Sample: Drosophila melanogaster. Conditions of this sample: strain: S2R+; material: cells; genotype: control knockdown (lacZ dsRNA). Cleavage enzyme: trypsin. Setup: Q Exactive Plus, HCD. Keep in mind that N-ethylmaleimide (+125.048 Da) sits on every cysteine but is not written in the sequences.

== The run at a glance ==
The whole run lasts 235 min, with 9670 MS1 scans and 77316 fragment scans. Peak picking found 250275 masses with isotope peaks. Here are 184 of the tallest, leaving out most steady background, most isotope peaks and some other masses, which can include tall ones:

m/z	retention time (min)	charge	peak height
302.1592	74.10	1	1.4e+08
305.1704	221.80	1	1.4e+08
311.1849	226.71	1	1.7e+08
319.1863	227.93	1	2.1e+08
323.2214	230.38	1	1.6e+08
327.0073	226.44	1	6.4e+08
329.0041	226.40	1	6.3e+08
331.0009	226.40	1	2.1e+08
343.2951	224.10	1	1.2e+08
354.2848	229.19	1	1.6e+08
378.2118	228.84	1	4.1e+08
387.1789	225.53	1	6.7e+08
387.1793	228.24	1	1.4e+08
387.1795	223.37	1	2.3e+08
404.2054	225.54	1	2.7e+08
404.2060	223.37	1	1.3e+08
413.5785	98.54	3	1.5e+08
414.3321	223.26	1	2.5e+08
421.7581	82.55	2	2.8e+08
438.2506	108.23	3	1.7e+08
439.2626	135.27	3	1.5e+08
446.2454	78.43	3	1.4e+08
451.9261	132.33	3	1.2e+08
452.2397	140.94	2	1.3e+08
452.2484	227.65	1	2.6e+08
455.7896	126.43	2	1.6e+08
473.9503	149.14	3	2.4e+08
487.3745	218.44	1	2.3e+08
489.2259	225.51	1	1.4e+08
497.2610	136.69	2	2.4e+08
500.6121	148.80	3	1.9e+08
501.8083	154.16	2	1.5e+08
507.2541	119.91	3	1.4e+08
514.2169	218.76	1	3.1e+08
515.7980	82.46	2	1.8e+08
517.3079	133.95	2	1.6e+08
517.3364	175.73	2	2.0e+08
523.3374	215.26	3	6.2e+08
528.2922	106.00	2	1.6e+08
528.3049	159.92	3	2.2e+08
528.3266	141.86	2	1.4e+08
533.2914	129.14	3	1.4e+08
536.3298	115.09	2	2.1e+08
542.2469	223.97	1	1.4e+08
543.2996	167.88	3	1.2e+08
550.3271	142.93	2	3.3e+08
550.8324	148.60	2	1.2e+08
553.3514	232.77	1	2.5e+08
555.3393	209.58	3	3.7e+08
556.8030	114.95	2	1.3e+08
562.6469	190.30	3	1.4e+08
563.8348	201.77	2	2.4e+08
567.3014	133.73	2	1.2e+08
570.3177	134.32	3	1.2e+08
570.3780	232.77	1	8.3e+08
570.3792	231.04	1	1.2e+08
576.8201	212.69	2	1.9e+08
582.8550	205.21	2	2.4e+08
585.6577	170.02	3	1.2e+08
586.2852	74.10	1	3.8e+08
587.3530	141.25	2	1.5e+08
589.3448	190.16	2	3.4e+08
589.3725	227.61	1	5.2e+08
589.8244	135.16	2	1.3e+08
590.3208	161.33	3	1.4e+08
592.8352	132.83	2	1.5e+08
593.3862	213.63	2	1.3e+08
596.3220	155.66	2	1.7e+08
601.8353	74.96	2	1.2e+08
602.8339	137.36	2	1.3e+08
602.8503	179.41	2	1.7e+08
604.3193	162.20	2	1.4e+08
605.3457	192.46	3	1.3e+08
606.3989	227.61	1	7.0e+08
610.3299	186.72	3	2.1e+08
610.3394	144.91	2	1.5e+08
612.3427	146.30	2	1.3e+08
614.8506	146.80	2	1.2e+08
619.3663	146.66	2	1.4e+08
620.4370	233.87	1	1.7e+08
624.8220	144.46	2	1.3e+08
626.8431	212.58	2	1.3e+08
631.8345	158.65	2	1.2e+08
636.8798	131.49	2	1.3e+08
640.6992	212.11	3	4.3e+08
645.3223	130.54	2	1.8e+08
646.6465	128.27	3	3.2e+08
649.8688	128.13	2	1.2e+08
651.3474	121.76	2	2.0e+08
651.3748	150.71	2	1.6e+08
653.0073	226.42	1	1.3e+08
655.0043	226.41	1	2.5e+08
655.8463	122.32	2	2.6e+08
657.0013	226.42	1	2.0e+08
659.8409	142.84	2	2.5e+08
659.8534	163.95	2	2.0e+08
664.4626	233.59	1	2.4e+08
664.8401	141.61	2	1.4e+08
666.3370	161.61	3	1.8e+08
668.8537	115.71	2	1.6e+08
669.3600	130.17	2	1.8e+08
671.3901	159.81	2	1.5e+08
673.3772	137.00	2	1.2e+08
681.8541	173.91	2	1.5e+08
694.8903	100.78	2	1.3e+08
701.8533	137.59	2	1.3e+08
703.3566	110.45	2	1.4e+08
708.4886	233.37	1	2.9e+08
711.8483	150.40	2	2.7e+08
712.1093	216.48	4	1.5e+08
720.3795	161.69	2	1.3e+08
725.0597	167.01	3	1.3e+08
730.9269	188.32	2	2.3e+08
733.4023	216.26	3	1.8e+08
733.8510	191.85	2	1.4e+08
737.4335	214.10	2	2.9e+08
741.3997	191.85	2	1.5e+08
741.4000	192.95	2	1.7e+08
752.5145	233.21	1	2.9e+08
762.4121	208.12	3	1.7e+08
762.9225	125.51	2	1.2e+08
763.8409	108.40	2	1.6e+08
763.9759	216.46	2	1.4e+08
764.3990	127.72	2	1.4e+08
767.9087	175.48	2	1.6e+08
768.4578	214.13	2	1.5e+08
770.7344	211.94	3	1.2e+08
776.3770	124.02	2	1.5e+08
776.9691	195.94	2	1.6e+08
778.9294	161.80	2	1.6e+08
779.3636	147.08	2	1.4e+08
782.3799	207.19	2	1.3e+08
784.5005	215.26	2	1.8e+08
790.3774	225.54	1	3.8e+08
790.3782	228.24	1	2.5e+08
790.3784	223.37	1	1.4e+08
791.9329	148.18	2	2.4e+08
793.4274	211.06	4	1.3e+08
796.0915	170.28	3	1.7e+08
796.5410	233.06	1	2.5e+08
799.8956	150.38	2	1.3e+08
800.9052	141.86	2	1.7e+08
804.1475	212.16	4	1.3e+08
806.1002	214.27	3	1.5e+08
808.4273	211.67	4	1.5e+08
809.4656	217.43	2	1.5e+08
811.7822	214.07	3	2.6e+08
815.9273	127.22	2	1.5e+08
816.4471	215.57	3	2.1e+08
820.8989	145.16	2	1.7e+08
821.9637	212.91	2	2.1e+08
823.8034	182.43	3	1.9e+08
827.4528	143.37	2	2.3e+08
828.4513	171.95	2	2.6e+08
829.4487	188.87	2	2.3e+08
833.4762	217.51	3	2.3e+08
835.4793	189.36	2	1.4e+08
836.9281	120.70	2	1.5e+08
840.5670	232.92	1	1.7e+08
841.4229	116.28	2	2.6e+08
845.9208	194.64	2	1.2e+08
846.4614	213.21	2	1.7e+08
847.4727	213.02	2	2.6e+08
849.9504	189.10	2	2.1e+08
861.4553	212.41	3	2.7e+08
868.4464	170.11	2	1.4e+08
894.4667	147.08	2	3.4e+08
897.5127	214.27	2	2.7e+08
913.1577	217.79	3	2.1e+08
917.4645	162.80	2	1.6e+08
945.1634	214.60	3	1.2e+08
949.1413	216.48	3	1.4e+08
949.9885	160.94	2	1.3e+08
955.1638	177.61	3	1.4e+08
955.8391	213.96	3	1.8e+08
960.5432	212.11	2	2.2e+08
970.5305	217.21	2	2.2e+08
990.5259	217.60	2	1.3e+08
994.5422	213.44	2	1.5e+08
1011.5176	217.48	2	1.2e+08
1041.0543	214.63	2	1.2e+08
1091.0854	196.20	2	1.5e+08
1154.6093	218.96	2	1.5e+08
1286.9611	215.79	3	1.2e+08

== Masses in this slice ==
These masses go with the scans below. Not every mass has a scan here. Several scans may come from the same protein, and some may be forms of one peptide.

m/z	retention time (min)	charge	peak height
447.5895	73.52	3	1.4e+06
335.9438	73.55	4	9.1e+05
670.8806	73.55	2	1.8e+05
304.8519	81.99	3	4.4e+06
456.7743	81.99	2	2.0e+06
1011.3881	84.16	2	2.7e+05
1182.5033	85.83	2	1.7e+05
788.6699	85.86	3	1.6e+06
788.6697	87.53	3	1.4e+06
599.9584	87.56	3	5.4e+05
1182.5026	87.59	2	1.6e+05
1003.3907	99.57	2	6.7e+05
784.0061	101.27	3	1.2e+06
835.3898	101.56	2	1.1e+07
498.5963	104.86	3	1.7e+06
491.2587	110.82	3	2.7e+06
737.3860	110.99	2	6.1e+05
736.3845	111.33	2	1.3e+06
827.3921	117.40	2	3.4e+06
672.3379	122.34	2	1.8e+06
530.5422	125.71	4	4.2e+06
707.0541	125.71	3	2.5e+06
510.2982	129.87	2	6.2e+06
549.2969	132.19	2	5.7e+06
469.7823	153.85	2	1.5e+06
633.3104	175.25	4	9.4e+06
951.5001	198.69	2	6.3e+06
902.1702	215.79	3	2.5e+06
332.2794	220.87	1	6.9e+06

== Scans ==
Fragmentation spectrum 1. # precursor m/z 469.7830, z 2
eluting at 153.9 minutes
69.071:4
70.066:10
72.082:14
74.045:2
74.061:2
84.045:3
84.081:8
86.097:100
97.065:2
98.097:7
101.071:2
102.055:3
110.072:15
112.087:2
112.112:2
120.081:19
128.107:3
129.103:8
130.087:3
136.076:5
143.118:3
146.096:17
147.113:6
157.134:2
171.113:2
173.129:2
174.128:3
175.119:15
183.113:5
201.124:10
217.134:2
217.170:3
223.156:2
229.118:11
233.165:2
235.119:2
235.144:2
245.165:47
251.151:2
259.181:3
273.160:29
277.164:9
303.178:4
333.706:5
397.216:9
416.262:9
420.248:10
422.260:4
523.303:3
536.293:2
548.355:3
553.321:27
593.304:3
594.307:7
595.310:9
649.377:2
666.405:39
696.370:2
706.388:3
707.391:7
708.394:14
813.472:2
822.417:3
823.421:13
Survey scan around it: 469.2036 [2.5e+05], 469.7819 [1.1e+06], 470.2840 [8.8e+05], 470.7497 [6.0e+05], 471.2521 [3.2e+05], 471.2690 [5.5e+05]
Identified fragments: 175.119 (y1+ +R), 303.178 (y2+ +Q), 416.262 (y3+ +I), 553.321 (y4+ +H), 277.164 (y4++), 666.405 (y5+ +L), 333.706 (y5++), 813.472 (y6+ +F), 273.160 (b2+ +[Delta:H(2)C(2)]-VF), 523.303 (b4+ +LH), 536.293 (y4-NH3+), 649.377 (y5-NH3+), 98.097 (a1+), 245.165 (a2+), 223.156 (int LH-CO), 251.151 (int LH), 72.082 (imm. V), 84.045 (imm. Q-NH3), 86.097 (imm. L/I), 101.071 (imm. Q), 110.072 (imm. H), 112.087 (imm. R-NH3), 120.081 (imm. F)
Sequence: [Delta:H(2)C(2)]-VFLHIQR, moderate, 75%; alternatively another sequence or form, very weak, 25%

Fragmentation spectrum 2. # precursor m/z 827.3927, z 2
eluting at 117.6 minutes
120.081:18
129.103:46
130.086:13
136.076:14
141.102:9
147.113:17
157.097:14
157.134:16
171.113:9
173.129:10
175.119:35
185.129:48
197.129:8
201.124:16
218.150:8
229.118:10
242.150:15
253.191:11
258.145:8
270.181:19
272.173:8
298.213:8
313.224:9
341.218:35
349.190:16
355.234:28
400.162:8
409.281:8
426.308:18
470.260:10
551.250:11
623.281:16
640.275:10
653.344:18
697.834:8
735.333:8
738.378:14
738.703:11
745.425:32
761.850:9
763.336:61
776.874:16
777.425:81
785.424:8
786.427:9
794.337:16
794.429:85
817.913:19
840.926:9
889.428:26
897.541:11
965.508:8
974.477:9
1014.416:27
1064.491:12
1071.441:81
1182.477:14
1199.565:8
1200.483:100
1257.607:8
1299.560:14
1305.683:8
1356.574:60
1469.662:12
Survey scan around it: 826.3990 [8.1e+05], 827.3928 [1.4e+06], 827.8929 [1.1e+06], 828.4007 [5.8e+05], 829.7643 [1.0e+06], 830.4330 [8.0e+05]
Identified fragments: 147.113 (y1+ +K), 218.150 (y2+ +A), 349.190 (y3+ +M), 551.250 (y5+ +SD), 794.337 (y7+ +NE), 1014.416 (y9+ +GY), 1071.441 (y10+ +G), 1200.483 (y11+ +E), 1299.560 (y12+ +V), 1356.574 (y13+ +G), 1469.662 (y14+ +I), 735.333 (y14++), 185.129 (b2+ +LA), 298.213 (b3+ +I), 355.234 (b4+ +G), 129.103 (y1-H2O+), 130.086 (y1-NH3+), 201.124 (y2-NH3+), 1182.477 (y11-H2O+), 761.850 (y15-H2O++), 157.134 (a2+), 157.097 (int GV), 171.113 (int IG), 229.118 (int VE), 242.150 (int AIG), 270.181 (int IGV), 341.218 (int AIGV), 136.076 (imm. Y)
Sequence: LAIGVEGGYNESDMAK, very strong, 99%

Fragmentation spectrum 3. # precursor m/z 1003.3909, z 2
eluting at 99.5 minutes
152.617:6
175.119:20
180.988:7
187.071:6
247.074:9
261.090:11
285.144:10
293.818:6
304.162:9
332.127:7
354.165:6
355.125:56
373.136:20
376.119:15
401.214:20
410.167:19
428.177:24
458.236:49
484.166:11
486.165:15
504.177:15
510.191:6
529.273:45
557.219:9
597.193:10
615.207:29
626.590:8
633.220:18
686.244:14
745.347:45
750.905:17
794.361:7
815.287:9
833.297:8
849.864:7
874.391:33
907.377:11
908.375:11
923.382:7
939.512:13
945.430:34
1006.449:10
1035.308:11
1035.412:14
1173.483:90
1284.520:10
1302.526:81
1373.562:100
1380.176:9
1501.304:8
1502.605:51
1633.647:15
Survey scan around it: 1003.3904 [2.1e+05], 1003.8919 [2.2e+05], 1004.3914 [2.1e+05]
Identified fragments: 175.119 (y1+ +R), 304.162 (y2+ +E), 401.214 (y3+ +P), 458.236 (y4+ +G), 529.273 (y5+ +A), 745.347 (y7+ +SE), 874.391 (y8+ +E), 945.430 (y9+ +A), 1173.483 (y10+ +C), 1302.526 (y11+ +E), 1373.562 (y12+ +A), 1502.605 (y13+ +E), 1633.647 (y14+ +M), 187.071 (b2+ +EG), 373.136 (b4+ +AD), 504.177 (b5+ +M), 633.220 (b6+ +E), 833.297 (b8+ +AE), 1284.520 (y11-H2O+), 355.125 (b4-H2O+), 486.165 (b5-H2O+), 615.207 (b6-H2O+), 686.244 (b7-H2O+), 815.287 (b8-H2O+), 247.074 (int DM), 261.090 (int ME), 332.127 (int MEA), 376.119 (int DME)
Sequence: EGADMEAECAESEAGPER, very strong, 99%

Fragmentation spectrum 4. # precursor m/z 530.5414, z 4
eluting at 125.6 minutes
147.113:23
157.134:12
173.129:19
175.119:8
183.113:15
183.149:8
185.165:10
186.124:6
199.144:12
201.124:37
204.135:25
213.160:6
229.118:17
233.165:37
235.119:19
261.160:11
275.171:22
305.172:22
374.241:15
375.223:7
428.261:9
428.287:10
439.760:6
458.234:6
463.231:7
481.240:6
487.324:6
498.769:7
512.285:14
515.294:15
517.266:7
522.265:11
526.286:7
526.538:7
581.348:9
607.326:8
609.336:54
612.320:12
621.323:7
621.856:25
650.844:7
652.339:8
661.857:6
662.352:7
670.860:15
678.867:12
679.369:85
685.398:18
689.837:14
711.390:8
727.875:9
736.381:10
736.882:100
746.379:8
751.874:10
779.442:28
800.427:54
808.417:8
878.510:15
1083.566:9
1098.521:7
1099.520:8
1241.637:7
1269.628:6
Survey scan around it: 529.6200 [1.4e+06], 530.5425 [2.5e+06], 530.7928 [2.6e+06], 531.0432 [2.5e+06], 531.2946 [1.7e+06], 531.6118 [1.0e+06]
Identified fragments: 147.113 (y1+ +K), 375.223 (y3+ +LD), 512.285 (y4+ +H), 609.336 (y5+ +P), 305.172 (y5++), 779.442 (y7+ +VA), 878.510 (y8+ +V), 439.760 (y8++), 1241.637 (b10+), 621.323 (b10++), 670.860 (b11++ +V), 517.266 (b4-NH3+), 612.320 (b10-H2O++), 661.857 (b11-H2O++), 711.390 (b12-H2O++), 526.286 (p-NH3++++), 463.231 (int PHLD), 526.538 (p-NH3++++ iso1), 662.352 (b11-H2O++ iso1)
Sequence: KYEIKDTYSIVVAPHLDK, strong, 90%
Probably co-isolated: LDDSVREPWIVAGK [z=3] - 204.135 (y2+), 229.118 (b2+), 275.171 (y3+), 374.241 (y4+), 487.324 (y5+), 1098.521 (b9+)

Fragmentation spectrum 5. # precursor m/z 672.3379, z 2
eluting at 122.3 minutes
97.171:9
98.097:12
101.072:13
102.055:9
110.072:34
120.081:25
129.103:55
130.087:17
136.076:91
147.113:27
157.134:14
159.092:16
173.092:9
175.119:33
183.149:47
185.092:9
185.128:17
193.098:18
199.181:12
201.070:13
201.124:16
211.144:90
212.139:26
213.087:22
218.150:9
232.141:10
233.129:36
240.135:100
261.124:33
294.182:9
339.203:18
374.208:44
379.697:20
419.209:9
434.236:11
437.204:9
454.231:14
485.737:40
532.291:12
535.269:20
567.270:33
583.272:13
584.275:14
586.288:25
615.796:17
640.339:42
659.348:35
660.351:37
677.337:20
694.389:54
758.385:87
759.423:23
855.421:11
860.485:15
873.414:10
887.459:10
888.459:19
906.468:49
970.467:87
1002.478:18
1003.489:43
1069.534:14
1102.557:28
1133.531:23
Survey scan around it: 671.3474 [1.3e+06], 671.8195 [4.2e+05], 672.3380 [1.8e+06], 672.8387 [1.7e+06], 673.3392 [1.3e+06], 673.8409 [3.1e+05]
Identified fragments: 175.119 (y1+ +R), 419.209 (y3+ +PM[Oxidation]), 532.291 (y4+ +L), 758.385 (y6+ +PE), 379.697 (y6++), 873.414 (y7+ +D), 970.467 (y8+ +P), 485.737 (y8++), 1133.531 (y9+ +Y), 567.270 (y9++), 615.796 (y10++ +P), 211.144 (b2+ +LP), 374.208 (b3+ +Y), 586.288 (b5+ +PD), 694.389 (y6-CH4SO+), 906.468 (y8-CH4SO+), 1069.534 (y9-CH4SO+), 535.269 (y9-CH4SO++), 183.149 (a2+), 640.339 (p-CH4SO++), 584.275 (int PELPM[Oxidation]), 102.055 (imm. E), 136.076 (imm. Y)
Sequence: LPYPDPELPM[Oxidation]R, very strong, 99%

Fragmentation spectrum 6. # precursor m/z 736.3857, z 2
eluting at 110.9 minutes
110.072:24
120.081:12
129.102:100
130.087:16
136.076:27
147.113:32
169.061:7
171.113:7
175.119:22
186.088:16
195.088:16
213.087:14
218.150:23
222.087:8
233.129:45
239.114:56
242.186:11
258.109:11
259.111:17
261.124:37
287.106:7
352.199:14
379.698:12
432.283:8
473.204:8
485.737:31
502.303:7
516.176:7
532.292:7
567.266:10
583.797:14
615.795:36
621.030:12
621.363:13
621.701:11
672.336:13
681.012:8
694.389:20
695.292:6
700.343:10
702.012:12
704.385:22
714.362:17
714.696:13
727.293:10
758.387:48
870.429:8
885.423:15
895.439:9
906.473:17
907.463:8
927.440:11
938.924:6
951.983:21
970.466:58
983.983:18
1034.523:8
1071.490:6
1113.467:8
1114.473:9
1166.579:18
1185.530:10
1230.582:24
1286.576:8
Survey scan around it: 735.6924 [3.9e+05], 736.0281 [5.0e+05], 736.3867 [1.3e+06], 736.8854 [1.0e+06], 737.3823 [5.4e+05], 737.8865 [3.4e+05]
Against scan 5, this peptide measures about 128.10 Da heavier. Recurring here: that scan's y1+, y4+, y6+, y6++, y8+, y8++, y9++ and y10++. Moved by the same mass: that scan's b3+ to 502.303 (b4+ here).
Identified fragments: 175.119 (y1+ +R), 532.292 (y4+ +LPM[Oxidation]), 758.387 (y6+ +PE), 379.698 (y6++), 970.466 (y8+ +PD), 485.737 (y8++), 567.266 (y9++ +Y), 1230.582 (y10+ +P), 615.795 (y10++), 672.336 (y11++ +L), 242.186 (b2+ +KL), 502.303 (b4+ +PY), 694.389 (y6-CH4SO+), 906.473 (y8-CH4SO+), 1166.579 (y10-CH4SO+), 583.797 (y10-CH4SO++), 704.385 (p-CH4SO++), 473.204 (int PYPD), 136.076 (imm. Y)
Sequence: KLPYPDPELPM[Oxidation]R, very strong, 99%

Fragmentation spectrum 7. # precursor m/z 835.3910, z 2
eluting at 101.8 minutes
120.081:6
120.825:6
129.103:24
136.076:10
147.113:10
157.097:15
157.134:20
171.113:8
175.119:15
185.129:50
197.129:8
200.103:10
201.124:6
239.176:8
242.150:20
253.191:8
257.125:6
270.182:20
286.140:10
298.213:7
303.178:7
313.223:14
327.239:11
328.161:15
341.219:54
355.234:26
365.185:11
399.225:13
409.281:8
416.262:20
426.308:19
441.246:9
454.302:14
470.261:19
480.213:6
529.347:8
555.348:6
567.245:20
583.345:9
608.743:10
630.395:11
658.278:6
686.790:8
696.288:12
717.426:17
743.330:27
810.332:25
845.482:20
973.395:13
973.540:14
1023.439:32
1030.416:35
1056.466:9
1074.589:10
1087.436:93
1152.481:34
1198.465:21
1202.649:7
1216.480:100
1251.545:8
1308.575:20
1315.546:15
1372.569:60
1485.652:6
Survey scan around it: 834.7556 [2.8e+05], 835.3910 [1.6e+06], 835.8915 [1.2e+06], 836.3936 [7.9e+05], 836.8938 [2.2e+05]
Against scan 2, this peptide measures about 16.00 Da heavier. Recurring here: that scan's b2+, b3+, b4+ and y1+. Shifted by that mass: that scan's y3+ to 365.185, y5+ to 567.245, y7+ to 810.332, y9+ to 1030.416, y10+ to 1087.436.
Identified fragments: 147.113 (y1+ +K), 365.185 (y3+ +M[Oxidation]A), 480.213 (y4+ +D), 567.245 (y5+ +S), 696.288 (y6+ +E), 810.332 (y7+ +N), 973.395 (y8+ +Y), 1030.416 (y9+ +G), 1087.436 (y10+ +G), 1216.480 (y11+ +E), 608.743 (y11++), 1315.546 (y12+ +V), 658.278 (y12++), 1372.569 (y13+ +G), 686.790 (y13++), 1485.652 (y14+ +I), 743.330 (y14++), 185.129 (b2+ +LA), 298.213 (b3+ +I), 355.234 (b4+ +G), 454.302 (b5+ +V), 583.345 (b6+ +E), 129.103 (y1-H2O+), 201.124 (y2-NH3+), 1023.439 (y10-CH4SO+), 1152.481 (y11-CH4SO+), 1198.465 (y11-H2O+), 1251.545 (y12-CH4SO+), 1308.575 (y13-CH4SO+), 157.134 (a2+), 327.239 (a4+), 426.308 (a5+), 555.348 (a6+), 157.097 (int GV), 171.113 (int IG), 242.150 (int AIG), 270.182 (int IGV), 286.140 (int GVE), 341.219 (int AIGV), 399.225 (int IGVE), 136.076 (imm. Y)
Sequence: LAIGVEGGYNESDM[Oxidation]AK, very strong, 99%

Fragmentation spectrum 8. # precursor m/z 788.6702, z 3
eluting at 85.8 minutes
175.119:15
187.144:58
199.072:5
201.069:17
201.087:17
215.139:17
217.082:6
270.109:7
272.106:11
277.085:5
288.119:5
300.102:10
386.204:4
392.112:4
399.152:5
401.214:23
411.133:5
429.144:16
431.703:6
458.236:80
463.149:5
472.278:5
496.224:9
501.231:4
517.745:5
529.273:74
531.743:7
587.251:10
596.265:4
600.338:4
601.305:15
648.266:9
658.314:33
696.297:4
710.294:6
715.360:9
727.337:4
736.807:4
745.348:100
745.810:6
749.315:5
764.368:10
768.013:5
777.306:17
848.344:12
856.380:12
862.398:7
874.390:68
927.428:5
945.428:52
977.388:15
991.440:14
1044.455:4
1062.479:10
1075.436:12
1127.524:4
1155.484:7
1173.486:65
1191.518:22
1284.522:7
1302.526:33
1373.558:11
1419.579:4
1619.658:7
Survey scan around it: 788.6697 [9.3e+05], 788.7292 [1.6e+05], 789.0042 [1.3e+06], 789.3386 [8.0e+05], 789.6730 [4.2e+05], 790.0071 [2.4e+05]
Compared with scan 3, this peptide measures about 358.22 Da heavier. Shared peaks include scan 3's y4+, y5+, y7+, y8+, y9+, y10+, y11+ and y12+. Shifted by that mass: scan 3's b5+ to 862.398 (b8+ here), b6+ to 991.440 (b9+ here), b8+ to 1191.518 (b11+ here).
Identified fragments: 175.119 (y1+ +R), 401.214 (y3+ +PE), 458.236 (y4+ +G), 529.273 (y5+ +A), 658.314 (y6+ +E), 745.348 (y7+ +S), 874.390 (y8+ +E), 945.428 (y9+ +A), 1173.486 (y10+ +C), 587.251 (y10++), 1302.526 (y11+ +E), 1373.558 (y12+ +A), 1075.436 (y19++), 215.139 (b2+ +TI), 472.278 (b4+ +KE), 600.338 (b6+ +GA), 715.360 (b7+ +D), 862.398 (b8+ +M[Oxidation]), 431.703 (b8++), 991.440 (b9+ +E), 496.224 (b9++), 1062.479 (b10+ +A), 531.743 (b10++), 1191.518 (b11+ +E), 596.265 (b11++), 1419.579 (b12+ +C), 710.294 (b12++), 745.810 (b13++ +A), 1619.658 (b14+ +E), 727.337 (y7-H2O+), 856.380 (y8-H2O+), 1155.484 (y10-H2O+), 1284.522 (y11-H2O+), 1127.524 (b11-CH4SO+), 736.807 (b13-H2O++), 187.144 (a2+), 199.072 (int ES-H2O), 201.087 (int EA), 217.082 (int ES), 270.109 (int AES-H2O), 272.106 (int CA-CO), 277.085 (int M[Oxidation]E), 288.119 (int AES), 300.102 (int CA), 386.204 (int KEGA), 392.112 (int DM[Oxidation]E), 411.133 (int AEC-H2O), 429.144 (int AEC), 463.149 (int ADM[Oxidation]E)
Sequence: TIKEGADM[Oxidation]EAECAESEAGPER, very strong, 99%

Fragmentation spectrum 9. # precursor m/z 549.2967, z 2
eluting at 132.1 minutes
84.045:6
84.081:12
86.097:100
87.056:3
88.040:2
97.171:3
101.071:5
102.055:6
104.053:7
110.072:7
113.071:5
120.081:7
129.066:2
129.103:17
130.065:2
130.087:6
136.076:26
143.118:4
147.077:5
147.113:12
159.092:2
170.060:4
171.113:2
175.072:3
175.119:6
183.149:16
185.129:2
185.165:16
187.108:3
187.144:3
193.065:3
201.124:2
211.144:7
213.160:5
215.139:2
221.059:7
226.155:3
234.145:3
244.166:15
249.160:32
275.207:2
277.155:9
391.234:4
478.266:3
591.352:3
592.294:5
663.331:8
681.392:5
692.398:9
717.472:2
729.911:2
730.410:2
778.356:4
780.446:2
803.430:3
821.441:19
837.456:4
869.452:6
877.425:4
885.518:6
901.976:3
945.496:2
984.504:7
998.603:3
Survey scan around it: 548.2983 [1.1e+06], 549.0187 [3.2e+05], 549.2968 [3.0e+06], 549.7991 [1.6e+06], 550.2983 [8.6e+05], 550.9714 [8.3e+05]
Identified fragments: 147.113 (y1+ +K), 244.166 (y2+ +P), 391.234 (y3+ +F), 478.266 (y4+ +S), 591.352 (y5+ +L), 692.398 (y6+ +T), 821.441 (y7+ +E), 984.504 (y8+ +Y), 277.155 (b2+ +LY), 129.103 (y1-H2O+), 130.087 (y1-NH3+), 226.155 (y2-H2O+), 803.430 (y7-H2O+), 249.160 (a2+), 187.144 (int TL-CO), 201.124 (int LS), 215.139 (int TL), 84.045 (imm. E-H2O), 84.081 (imm. K-NH3), 86.097 (imm. L/I), 102.055 (imm. E), 120.081 (imm. F), 136.076 (imm. Y)
Sequence: LYETLSFPK, very strong, 99%

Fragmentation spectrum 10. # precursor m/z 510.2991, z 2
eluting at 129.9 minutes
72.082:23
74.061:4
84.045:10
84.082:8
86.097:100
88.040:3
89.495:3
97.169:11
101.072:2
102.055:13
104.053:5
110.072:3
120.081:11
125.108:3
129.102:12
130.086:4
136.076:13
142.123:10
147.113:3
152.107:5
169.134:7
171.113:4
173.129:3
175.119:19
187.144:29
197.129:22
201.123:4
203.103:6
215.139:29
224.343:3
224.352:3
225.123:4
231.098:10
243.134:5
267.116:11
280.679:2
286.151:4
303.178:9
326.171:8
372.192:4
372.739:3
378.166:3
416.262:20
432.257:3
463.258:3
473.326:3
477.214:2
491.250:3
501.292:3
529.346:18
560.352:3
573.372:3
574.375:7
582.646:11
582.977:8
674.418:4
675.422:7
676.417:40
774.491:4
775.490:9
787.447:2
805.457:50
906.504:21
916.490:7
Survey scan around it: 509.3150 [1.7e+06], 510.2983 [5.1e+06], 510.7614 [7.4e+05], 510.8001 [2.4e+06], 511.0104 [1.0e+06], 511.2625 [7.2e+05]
Identified fragments: 175.119 (y1+ +R), 303.178 (y2+ +Q), 416.262 (y3+ +L), 529.346 (y4+ +L), 676.417 (y5+ +F), 805.457 (y6+ +E), 906.504 (y7+ +T), 215.139 (b2+ +LT), 491.250 (b4+ +EF), 286.151 (y2-NH3+), 787.447 (y6-H2O+), 197.129 (b2-H2O+), 326.171 (b3-H2O+), 187.144 (a2+), 463.258 (a4+), 501.292 (p-H2O++), 203.103 (int TE-CO), 231.098 (int TE), 378.166 (int TEF), 74.061 (imm. T), 84.045 (imm. E-H2O), 86.097 (imm. L/I), 101.072 (imm. Q), 102.055 (imm. E), 120.081 (imm. F)
Sequence: LTEFLLQR, very strong, 99%

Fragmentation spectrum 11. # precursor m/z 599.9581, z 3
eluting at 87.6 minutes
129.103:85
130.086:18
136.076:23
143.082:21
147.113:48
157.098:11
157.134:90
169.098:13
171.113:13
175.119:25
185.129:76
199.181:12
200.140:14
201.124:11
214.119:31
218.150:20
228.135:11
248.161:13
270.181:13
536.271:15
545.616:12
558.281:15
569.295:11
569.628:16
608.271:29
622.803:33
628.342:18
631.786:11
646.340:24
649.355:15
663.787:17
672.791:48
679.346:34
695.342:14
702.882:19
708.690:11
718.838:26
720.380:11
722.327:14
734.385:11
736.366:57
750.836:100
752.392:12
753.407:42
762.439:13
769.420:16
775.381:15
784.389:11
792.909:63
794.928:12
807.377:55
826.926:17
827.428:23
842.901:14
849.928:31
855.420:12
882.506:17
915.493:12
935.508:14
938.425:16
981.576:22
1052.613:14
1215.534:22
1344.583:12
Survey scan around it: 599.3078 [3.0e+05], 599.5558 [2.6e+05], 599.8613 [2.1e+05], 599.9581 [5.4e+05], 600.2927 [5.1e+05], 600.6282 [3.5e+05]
Compared with scan 7, this peptide measures about 128.09 Da heavier. Shared peaks include that scan's b2+ and y1+. Moved by the same mass, divided by the ion's charge: scan 7's y5+ to 695.342 (y6+ here), y7+ to 938.425 (y8+ here), y10+ to 1215.534 (y11+ here), y11+ to 1344.583 (y12+ here), y11++ to 672.791 (y12++ here).
Identified fragments: 147.113 (y1+ +K), 695.342 (y6+), 938.425 (y8+ +NE), 1215.534 (y11+ +GGY), 608.271 (y11++), 1344.583 (y12+ +E), 672.791 (y12++), 722.327 (y13++ +V), 750.836 (y14++ +G), 807.377 (y15++ +I), 842.901 (y16++ +A), 185.129 (b2+ +LA), 129.103 (y1-H2O+), 130.086 (y1-NH3+), 663.787 (y12-H2O++), 718.838 (y14-CH4SO++), 775.381 (y15-CH4SO++), 157.134 (a2+), 270.181 (int IGV), 136.076 (imm. Y)
Sequence: LAIGVEGGYNESDM[Oxidation]AKK, very strong, 98%

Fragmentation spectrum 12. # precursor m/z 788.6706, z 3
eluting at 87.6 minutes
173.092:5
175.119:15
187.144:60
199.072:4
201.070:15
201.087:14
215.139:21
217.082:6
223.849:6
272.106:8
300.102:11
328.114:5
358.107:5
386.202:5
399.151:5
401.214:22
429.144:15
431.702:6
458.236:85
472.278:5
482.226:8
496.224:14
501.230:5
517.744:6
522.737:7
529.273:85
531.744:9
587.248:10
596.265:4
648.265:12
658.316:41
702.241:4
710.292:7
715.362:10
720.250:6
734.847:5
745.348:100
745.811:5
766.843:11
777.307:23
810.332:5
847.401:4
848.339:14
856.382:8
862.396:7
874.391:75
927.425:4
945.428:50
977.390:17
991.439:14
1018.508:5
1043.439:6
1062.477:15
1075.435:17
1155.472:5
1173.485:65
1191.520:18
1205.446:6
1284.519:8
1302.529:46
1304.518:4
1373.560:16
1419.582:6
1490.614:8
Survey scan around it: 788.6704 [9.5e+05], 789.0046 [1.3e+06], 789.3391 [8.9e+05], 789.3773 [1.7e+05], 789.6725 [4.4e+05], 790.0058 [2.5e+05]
The same precursor as scan 8, but 2 min later. Recurring here: scan 8's y7+, y8+, y9+, y10+, y10++, y11+, y12+ and y19++.
Identified fragments: 175.119 (y1+ +R), 401.214 (y3+ +PE), 458.236 (y4+ +G), 529.273 (y5+ +A), 658.316 (y6+ +E), 745.348 (y7+ +S), 874.391 (y8+ +E), 945.428 (y9+ +A), 1173.485 (y10+ +C), 587.248 (y10++), 1302.529 (y11+ +E), 1373.560 (y12+ +A), 1075.435 (y19++), 215.139 (b2+ +TI), 472.278 (b4+ +KE), 715.362 (b7+ +GAD), 862.396 (b8+ +M[Oxidation]), 431.702 (b8++), 991.439 (b9+ +E), 496.224 (b9++), 1062.477 (b10+ +A), 531.744 (b10++), 1191.520 (b11+ +E), 596.265 (b11++), 1419.582 (b12+ +C), 710.292 (b12++), 1490.614 (b13+ +A), 745.811 (b13++), 810.332 (b14++ +E), 856.382 (y8-H2O+), 927.425 (y9-H2O+), 1155.472 (y10-H2O+), 1284.519 (y11-H2O+), 1043.439 (y19-CH4SO++), 522.737 (b10-H2O++), 187.144 (a2+), 173.092 (int EA-CO), 199.072 (int ES-H2O), 201.087 (int EA), 217.082 (int ES), 272.106 (int CA-CO), 300.102 (int CA), 358.107 (int EC), 386.202 (int KEGA), 429.144 (int AEC)
Sequence: TIKEGADM[Oxidation]EAECAESEAGPER, very strong, 99%

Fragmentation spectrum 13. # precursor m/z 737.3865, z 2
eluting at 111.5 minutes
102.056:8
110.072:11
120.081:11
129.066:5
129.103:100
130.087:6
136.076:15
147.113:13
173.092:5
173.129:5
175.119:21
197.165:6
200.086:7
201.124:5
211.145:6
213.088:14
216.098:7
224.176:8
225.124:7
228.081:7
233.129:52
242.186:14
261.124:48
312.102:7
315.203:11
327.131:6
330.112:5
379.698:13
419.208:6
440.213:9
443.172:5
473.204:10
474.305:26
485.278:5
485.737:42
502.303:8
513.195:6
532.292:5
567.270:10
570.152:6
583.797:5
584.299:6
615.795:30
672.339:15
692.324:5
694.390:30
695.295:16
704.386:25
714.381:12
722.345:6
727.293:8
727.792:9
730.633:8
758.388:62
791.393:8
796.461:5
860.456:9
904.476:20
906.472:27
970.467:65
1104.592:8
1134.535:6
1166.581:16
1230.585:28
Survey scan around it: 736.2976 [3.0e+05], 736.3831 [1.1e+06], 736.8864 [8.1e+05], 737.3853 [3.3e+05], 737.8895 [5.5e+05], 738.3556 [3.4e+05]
Identified fragments: 175.119 (y1+ +R), 419.208 (y3+ +PM[Oxidation]), 532.292 (y4+ +L), 758.388 (y6+ +PE), 379.698 (y6++), 970.467 (y8+ +PD), 485.737 (y8++), 567.270 (y9++ +Y), 1230.585 (y10+ +P), 615.795 (y10++), 672.339 (y11++ +L), 242.186 (b2+ +KL), 502.303 (b4+ +PY), 714.381 (b6+ +PD), 694.390 (y6-CH4SO+), 906.472 (y8-CH4SO+), 1166.581 (y10-CH4SO+), 583.797 (y10-CH4SO++), 224.176 (b2-H2O+), 485.278 (b4-NH3+), 474.305 (a4+), 704.386 (p-CH4SO++), 473.204 (int PYPD), 102.056 (imm. E), 136.076 (imm. Y), 584.299 (y10-CH4SO++ iso1)
Sequence: KLPYPDPELPM[Oxidation]R at M+2, very strong, 98%

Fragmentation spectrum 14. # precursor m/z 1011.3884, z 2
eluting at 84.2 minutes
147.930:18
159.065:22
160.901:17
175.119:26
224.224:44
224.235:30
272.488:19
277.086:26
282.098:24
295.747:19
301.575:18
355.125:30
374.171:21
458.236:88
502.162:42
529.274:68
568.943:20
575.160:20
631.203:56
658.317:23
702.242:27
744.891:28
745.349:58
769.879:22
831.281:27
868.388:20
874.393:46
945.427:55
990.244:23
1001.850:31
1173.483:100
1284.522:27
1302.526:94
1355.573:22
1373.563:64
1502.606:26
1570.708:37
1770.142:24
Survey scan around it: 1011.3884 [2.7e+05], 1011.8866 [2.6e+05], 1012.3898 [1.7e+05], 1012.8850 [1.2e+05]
Compared with scan 3, the neutral mass is about 16.00 Da heavier. The peaks in common include that scan's y5+, y7+, y8+, y9+, y10+, y11+, y12+ and y13+.
Identified fragments: 175.119 (y1+ +R), 458.236 (y4+ +GPE), 529.274 (y5+ +A), 658.317 (y6+ +E), 745.349 (y7+ +S), 874.393 (y8+ +E), 945.427 (y9+ +A), 1173.483 (y10+ +C), 1302.526 (y11+ +E), 1373.563 (y12+ +A), 1502.606 (y13+ +E), 1284.522 (y11-H2O+), 355.125 (b4-H2O+), 502.162 (b5-H2O+), 631.203 (b6-H2O+), 702.242 (b7-H2O+), 831.281 (b8-H2O+), 277.086 (int M[Oxidation]E)
Sequence: EGADM[Oxidation]EAECAESEAGPER, very strong, 99%

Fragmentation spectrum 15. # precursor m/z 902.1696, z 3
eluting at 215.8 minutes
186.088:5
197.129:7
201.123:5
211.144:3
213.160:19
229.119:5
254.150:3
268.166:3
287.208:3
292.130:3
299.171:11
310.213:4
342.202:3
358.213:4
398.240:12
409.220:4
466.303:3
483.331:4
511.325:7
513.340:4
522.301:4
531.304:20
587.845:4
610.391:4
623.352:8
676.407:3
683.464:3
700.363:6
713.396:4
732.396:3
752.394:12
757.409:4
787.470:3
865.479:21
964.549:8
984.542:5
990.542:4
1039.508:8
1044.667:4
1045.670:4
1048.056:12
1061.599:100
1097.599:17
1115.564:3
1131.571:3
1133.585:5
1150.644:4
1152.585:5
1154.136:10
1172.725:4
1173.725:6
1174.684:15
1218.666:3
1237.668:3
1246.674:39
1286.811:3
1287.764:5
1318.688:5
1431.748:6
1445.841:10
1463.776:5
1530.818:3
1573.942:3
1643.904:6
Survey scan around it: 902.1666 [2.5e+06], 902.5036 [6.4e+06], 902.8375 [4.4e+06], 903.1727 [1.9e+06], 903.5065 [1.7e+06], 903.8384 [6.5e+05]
Identified fragments: 409.220 (y3+ +FSR), 522.301 (y4+ +I), 623.352 (y5+ +T), 752.394 (y6+ +E), 865.479 (y7+ +L), 964.549 (y8+ +V), 1061.599 (y9+ +P), 531.304 (y9++), 1174.684 (y10+ +L), 587.845 (y10++), 1287.764 (y11+ +L), 1445.841 (y13+ +GT), 1573.942 (y14+ +K), 787.470 (y14++), 990.542 (y17++ +DQY), 1048.056 (y18++ +D), 1097.599 (y19++ +V), 1154.136 (y20++ +L), 1246.674 (y22++ +GQ), 213.160 (b2+ +VI), 398.240 (b4+ +GQ), 511.325 (b5+ +L), 610.391 (b6+ +V), 1131.571 (b10+), 1530.818 (b14+), 1643.904 (b15+ +L), 1237.668 (y22-H2O++), 700.363 (b13-H2O++), 483.331 (a5+), 186.088 (int GQ), 197.129 (int PV), 211.144 (int LP), 292.130 (int QY), 299.171 (int IGQ), 310.213 (int LPV), 342.202 (int VLE)
Sequence: VIGQLVDDQYKGTLLPVLETIFSR, very strong, 99%

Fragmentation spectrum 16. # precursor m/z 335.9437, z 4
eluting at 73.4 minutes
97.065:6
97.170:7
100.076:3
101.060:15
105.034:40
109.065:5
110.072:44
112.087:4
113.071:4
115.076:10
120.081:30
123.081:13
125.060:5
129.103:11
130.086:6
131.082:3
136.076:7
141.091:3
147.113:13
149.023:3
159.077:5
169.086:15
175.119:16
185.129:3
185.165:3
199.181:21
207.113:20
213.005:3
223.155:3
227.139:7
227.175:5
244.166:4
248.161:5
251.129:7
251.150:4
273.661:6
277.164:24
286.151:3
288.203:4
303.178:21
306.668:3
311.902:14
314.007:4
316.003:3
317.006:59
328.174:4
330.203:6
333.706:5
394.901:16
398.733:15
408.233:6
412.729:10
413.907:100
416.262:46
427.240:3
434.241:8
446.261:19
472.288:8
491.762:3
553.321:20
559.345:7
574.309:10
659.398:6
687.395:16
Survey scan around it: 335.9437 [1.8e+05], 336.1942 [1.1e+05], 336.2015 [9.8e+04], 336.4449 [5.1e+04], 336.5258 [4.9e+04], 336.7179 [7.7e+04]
Identified fragments: 175.119 (y1+ +R), 303.178 (y2+ +Q), 416.262 (y3+ +I), 553.321 (y4+ +H), 277.164 (y4++), 333.706 (y5++ +L), 394.901 (y9+++), 413.907 (y10+++ +G), 159.077 (b2+ +TG), 286.151 (y2-NH3+), 131.082 (a2+), 223.155 (int LH-CO), 251.150 (int LH), 328.174 (int GNR), 427.240 (int GNRV), 110.072 (imm. H), 112.087 (imm. R-NH3), 120.081 (imm. F)
Sequence: TGNRVFLHIQR, very strong, 99%

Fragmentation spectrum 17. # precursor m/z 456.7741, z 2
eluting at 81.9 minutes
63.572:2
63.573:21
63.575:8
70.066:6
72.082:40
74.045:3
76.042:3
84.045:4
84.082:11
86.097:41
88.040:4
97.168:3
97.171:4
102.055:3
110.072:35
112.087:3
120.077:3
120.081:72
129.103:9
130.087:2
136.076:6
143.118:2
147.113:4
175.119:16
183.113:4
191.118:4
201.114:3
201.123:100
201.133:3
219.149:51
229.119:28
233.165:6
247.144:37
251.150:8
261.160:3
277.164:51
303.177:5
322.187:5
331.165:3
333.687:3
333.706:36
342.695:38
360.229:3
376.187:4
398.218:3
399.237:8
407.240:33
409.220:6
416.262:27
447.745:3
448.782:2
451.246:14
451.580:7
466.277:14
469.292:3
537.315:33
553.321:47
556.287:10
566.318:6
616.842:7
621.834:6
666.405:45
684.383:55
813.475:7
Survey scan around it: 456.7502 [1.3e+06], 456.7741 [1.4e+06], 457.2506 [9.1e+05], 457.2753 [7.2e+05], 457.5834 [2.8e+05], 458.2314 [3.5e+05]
Compared with scan 16, the neutral mass is about 428.21 Da lighter. Shared peaks include scan 16's y1+, y2+, y3+, y4+, y4++ and y5++.
Identified fragments: 175.119 (y1+ +R), 303.177 (y2+ +Q), 416.262 (y3+ +I), 553.321 (y4+ +H), 277.164 (y4++), 666.405 (y5+ +L), 333.706 (y5++), 813.475 (y6+ +F), 407.240 (y6++), 247.144 (b2+ +VF), 360.229 (b3+ +L), 399.237 (y3-NH3+), 219.149 (a2+), 233.165 (int FL-CO), 251.150 (int LH), 261.160 (int FL), 398.218 (int FLH), 72.082 (imm. V), 84.045 (imm. Q-NH3), 86.097 (imm. L/I), 110.072 (imm. H), 112.087 (imm. R-NH3), 120.081 (imm. F)
Sequence: VFLHIQR, very strong, 99%
Probably co-isolated: DLFAYRK [z=2] - 147.113 (y1+), 229.119 (b2+), 376.187 (b3+), 466.277 (y3+), 537.315 (y4+), 684.383 (y5+)

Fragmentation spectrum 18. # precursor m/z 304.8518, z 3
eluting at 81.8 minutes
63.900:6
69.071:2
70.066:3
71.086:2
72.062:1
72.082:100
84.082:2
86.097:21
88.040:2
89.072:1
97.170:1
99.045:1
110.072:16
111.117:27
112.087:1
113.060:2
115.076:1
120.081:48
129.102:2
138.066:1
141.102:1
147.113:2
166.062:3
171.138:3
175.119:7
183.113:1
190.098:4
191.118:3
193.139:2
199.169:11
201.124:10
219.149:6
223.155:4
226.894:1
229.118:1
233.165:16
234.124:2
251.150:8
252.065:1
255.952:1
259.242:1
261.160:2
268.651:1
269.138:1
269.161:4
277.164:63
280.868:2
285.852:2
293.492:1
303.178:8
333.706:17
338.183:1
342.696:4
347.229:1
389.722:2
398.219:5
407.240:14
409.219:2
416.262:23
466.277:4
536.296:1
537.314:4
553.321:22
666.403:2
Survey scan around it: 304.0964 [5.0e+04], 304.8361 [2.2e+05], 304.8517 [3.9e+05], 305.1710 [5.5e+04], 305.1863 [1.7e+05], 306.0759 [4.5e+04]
The same neutral mass as scan 17, at another charge and at about the same time. The peaks in common include scan 17's y1+, y2+, y3+, y4+, y4++, y5+, y5++ and y6++.
Identified fragments: 175.119 (y1+ +R), 303.178 (y2+ +Q), 416.262 (y3+ +I), 553.321 (y4+ +H), 277.164 (y4++), 666.403 (y5+ +L), 333.706 (y5++), 407.240 (y6++ +F), 536.296 (y4-NH3+), 268.651 (y4-NH3++), 219.149 (a2+), 223.155 (int LH-CO), 233.165 (int FL-CO), 251.150 (int LH), 261.160 (int FL), 398.219 (int FLH), 72.082 (imm. V), 86.097 (imm. L/I), 110.072 (imm. H), 112.087 (imm. R-NH3), 120.081 (imm. F)
Sequence: VFLHIQR, very strong, 99%

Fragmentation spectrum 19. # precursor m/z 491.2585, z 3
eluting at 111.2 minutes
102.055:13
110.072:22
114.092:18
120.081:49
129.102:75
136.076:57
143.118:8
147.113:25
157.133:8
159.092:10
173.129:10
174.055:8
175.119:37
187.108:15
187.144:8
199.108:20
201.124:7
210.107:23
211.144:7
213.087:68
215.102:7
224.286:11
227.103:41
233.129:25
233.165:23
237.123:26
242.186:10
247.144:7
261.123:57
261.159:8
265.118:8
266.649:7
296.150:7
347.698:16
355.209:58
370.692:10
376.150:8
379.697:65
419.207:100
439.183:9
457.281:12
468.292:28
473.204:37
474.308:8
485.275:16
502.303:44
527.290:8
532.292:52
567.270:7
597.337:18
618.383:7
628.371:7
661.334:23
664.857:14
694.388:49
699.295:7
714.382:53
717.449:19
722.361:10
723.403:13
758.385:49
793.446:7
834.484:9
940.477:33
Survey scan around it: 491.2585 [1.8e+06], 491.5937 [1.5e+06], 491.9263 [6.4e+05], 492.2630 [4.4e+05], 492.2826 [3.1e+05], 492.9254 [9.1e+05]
Same neutral mass as scan 6, at another charge and at about the same time. Shared peaks include that scan's b2+, b4+, y1+, y4+, y6+, y6++ and y9++.
Identified fragments: 175.119 (y1+ +R), 419.207 (y3+ +PM[Oxidation]), 210.107 (y3++), 532.292 (y4+ +L), 266.649 (y4++), 661.334 (y5+ +E), 758.385 (y6+ +P), 379.697 (y6++), 567.270 (y9++ +YPD), 242.186 (b2+ +KL), 502.303 (b4+ +PY), 714.382 (b6+ +PD), 940.477 (b8+ +PE), 527.290 (b9++ +L), 355.209 (y3-CH4SO+), 468.292 (y4-CH4SO+), 597.337 (y5-CH4SO+), 694.388 (y6-CH4SO+), 347.698 (y6-CH4SO++), 370.692 (y6-H2O++), 485.275 (b4-NH3+), 474.308 (a4+), 376.150 (int YPD), 439.183 (int PDPE), 473.204 (int PYPD), 699.295 (int PYPDPE), 102.055 (imm. E), 136.076 (imm. Y)
Sequence: KLPYPDPELPM[Oxidation]R, very strong, 99%

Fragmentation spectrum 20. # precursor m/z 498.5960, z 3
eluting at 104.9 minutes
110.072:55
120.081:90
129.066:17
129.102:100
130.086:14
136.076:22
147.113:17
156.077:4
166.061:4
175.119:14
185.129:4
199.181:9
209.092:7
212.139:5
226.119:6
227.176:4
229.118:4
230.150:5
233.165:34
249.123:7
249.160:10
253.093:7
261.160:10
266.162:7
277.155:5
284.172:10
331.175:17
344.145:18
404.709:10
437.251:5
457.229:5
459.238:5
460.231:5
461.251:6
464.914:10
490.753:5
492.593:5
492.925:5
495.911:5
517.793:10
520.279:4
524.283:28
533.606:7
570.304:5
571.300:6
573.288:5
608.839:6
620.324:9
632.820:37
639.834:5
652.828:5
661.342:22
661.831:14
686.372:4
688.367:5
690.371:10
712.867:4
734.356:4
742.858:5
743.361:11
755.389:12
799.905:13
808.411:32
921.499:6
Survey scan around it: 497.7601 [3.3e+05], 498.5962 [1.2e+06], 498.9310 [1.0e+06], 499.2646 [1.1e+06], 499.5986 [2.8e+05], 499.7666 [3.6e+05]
Identified fragments: 175.119 (y1+ +R), 437.251 (y3+ +VY), 524.283 (y4+ +S), 661.342 (y5+ +H), 331.175 (y5++), 808.411 (y6+ +F), 404.709 (y6++), 921.499 (y7+ +I), 461.251 (y7++), 517.793 (y8++ +L), 632.820 (y10++ +DD), 464.914 (y11+++ +K), 230.150 (b2+ +TK), 573.288 (b5+ +DDL), 686.372 (b6+ +I), 212.139 (b2-H2O+), 492.593 (p-H2O+++), 492.925 (p-NH3+++), 199.181 (int LI-CO), 227.176 (int LI), 229.118 (int DL), 233.165 (int IF-CO), 261.160 (int IF), 344.145 (int DDL), 457.229 (int DDLI), 110.072 (imm. H), 120.081 (imm. F), 136.076 (imm. Y)
Sequence: TKDDLIFHSVYR, very strong, 99%

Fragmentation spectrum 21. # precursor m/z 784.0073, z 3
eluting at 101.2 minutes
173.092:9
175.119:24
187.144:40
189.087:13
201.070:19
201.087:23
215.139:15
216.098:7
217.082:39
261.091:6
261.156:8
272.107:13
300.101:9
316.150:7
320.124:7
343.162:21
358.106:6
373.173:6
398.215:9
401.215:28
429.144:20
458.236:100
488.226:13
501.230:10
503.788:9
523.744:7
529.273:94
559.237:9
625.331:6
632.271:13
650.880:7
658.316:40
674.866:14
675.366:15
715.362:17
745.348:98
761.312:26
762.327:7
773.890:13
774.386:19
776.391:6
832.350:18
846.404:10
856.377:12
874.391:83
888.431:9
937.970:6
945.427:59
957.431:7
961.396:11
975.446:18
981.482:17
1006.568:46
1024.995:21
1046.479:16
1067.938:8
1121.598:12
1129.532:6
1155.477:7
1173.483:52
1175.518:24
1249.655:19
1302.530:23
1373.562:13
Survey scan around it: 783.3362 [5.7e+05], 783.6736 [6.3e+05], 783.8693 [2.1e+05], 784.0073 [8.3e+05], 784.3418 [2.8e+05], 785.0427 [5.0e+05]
Identified fragments: 175.119 (y1+ +R), 401.215 (y3+ +PE), 458.236 (y4+ +G), 529.273 (y5+ +A), 658.316 (y6+ +E), 745.348 (y7+ +S), 874.391 (y8+ +E), 945.427 (y9+ +A), 1173.483 (y10+ +C), 1302.530 (y11+ +E), 1373.562 (y12+ +A), 215.139 (b2+ +TI), 715.362 (b7+), 846.404 (b8+ +M), 975.446 (b9+ +E), 488.226 (b9++), 1046.479 (b10+ +A), 523.744 (b10++), 1175.518 (b11+ +E), 856.377 (y8-H2O+), 1155.477 (y10-H2O+), 957.431 (b9-H2O+), 187.144 (a2+), 173.092 (int EA-CO), 189.087 (int ES-CO), 201.087 (int EA), 217.082 (int ES), 261.091 (int ME), 272.107 (int CA-CO), 300.101 (int CA), 358.106 (int EC), 429.144 (int AEC)
Sequence: TIKEGADMEAECAESEAGPER at M+2, very strong, 99%

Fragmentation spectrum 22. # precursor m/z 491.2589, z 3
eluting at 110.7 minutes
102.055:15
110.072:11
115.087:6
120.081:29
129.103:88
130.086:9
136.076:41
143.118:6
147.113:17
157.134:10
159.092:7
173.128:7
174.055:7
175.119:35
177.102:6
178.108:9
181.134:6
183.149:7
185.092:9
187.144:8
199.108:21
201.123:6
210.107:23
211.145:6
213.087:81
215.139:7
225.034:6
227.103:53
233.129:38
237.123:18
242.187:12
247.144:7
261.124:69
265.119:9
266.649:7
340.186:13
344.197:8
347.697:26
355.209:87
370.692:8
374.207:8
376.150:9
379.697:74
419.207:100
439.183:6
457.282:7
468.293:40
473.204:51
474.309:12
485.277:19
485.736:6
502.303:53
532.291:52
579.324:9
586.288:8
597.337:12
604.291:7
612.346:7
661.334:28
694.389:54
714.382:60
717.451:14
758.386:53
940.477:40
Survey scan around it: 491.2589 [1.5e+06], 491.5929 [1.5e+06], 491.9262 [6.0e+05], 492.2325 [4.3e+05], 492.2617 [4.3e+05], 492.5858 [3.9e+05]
The same precursor as scan 19 and at about the same time. The peaks in common include scan 19's y1+, y3+, y3++, y4+, y4++, y5+, y6+ and y6++.
Identified fragments: 175.119 (y1+ +R), 419.207 (y3+ +PM[Oxidation]), 210.107 (y3++), 532.291 (y4+ +L), 266.649 (y4++), 661.334 (y5+ +E), 758.386 (y6+ +P), 379.697 (y6++), 485.736 (y8++ +PD), 242.187 (b2+ +KL), 502.303 (b4+ +PY), 714.382 (b6+ +PD), 940.477 (b8+ +PE), 355.209 (y3-CH4SO+), 178.108 (y3-CH4SO++), 468.293 (y4-CH4SO+), 597.337 (y5-CH4SO+), 694.389 (y6-CH4SO+), 347.697 (y6-CH4SO++), 370.692 (y6-H2O++), 485.277 (b4-NH3+), 474.309 (a4+), 340.186 (int PEL), 374.207 (int LPY), 376.150 (int YPD), 439.183 (int PDPE), 473.204 (int PYPD), 102.055 (imm. E), 136.076 (imm. Y)
Sequence: KLPYPDPELPM[Oxidation]R, very strong, 99%

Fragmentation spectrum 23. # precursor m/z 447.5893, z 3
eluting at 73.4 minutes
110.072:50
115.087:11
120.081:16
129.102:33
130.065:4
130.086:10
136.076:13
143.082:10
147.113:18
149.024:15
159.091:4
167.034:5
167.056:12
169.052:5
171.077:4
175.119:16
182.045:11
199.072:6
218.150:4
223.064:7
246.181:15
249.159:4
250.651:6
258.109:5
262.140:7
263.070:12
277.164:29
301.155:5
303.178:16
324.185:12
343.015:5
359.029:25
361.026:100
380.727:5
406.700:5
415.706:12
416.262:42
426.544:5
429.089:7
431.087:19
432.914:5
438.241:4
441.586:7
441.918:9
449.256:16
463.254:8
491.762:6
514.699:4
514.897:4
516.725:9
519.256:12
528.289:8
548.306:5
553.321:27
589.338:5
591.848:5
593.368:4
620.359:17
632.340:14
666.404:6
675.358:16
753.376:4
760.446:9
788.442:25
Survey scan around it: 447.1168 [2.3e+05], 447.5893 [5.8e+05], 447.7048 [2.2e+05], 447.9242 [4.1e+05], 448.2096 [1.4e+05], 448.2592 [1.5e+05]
The same neutral mass as scan 16, at another charge and at about the same time. Shared peaks include scan 16's y1+, y2+, y3+, y4+ and y4++.
Identified fragments: 175.119 (y1+ +R), 303.178 (y2+ +Q), 416.262 (y3+ +I), 553.321 (y4+ +H), 277.164 (y4++), 666.404 (y5+ +L), 591.848 (y9++), 620.359 (y10++ +G), 528.289 (b5+), 675.358 (b6+ +F), 788.442 (b7+ +L), 463.254 (b8++ +H), 760.446 (a7+), 441.586 (p-H2O+++), 441.918 (p-NH3+++), 110.072 (imm. H), 120.081 (imm. F)
Sequence: TGNRVFLHIQR, very strong, 99%

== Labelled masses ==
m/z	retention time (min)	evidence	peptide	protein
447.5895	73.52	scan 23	TGNRVFLHIQR	Usp5
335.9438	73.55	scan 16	TGNRVFLHIQR	Usp5
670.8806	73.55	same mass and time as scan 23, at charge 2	TGNRVFLHIQR	Usp5
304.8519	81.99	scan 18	VFLHIQR	Usp5
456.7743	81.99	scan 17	VFLHIQR	Usp5
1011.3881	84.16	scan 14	EGADM[Oxidation]EAECAESEAGPER	Usp5
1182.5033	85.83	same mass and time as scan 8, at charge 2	TIKEGADM[Oxidation]EAECAESEAGPER	Usp5
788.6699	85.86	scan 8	TIKEGADM[Oxidation]EAECAESEAGPER	Usp5
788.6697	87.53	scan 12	TIKEGADM[Oxidation]EAECAESEAGPER	Usp5
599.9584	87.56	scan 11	LAIGVEGGYNESDM[Oxidation]AKK	Usp5
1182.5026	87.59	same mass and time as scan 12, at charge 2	TIKEGADM[Oxidation]EAECAESEAGPER	Usp5
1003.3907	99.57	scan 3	EGADMEAECAESEAGPER	Usp5
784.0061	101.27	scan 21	TIKEGADMEAECAESEAGPER at M+2	Usp5
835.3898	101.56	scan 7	LAIGVEGGYNESDM[Oxidation]AK	Usp5
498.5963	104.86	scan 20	TKDDLIFHSVYR	Bulli
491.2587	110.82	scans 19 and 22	KLPYPDPELPM[Oxidation]R	Usp5
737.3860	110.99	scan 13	KLPYPDPELPM[Oxidation]R at M+2	Usp5
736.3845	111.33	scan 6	KLPYPDPELPM[Oxidation]R	Usp5
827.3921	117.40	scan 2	LAIGVEGGYNESDMAK	Usp5
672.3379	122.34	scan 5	LPYPDPELPM[Oxidation]R	Usp5
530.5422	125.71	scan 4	KYEIKDTYSIVVAPHLDK	Usp5
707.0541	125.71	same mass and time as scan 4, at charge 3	KYEIKDTYSIVVAPHLDK	Usp5
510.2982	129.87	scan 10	LTEFLLQR	Bulli
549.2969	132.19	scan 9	LYETLSFPK	Bulli
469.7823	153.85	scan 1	[Delta:H(2)C(2)]-VFLHIQR (uncertain)	Usp5, if the peptide is right
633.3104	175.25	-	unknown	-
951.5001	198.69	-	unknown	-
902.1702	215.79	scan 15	VIGQLVDDQYKGTLLPVLETIFSR	Bulli
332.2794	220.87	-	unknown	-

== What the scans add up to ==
- Scans 2, 3, 4, 5, 6, 7, 8, 11, 12, 13, 14, 16, 17, 18, 19, 21, 22 and 23: 9 peptides of Ubiquitin carboxyl-terminal hydrolase (Usp5, Q9VZU7). These scans cover residues 64-74, 77-97 and 102-147 of its 827 residues. Scan 1 may belong here too.
- Scans 9, 10, 15 and 20: 4 peptides of Regulator of MON1-CCZ1 complex (Bulli, Q9VRX1). These scans cover residues 369-376, 386-409, 588-599 and 608-616 of its 642 residues.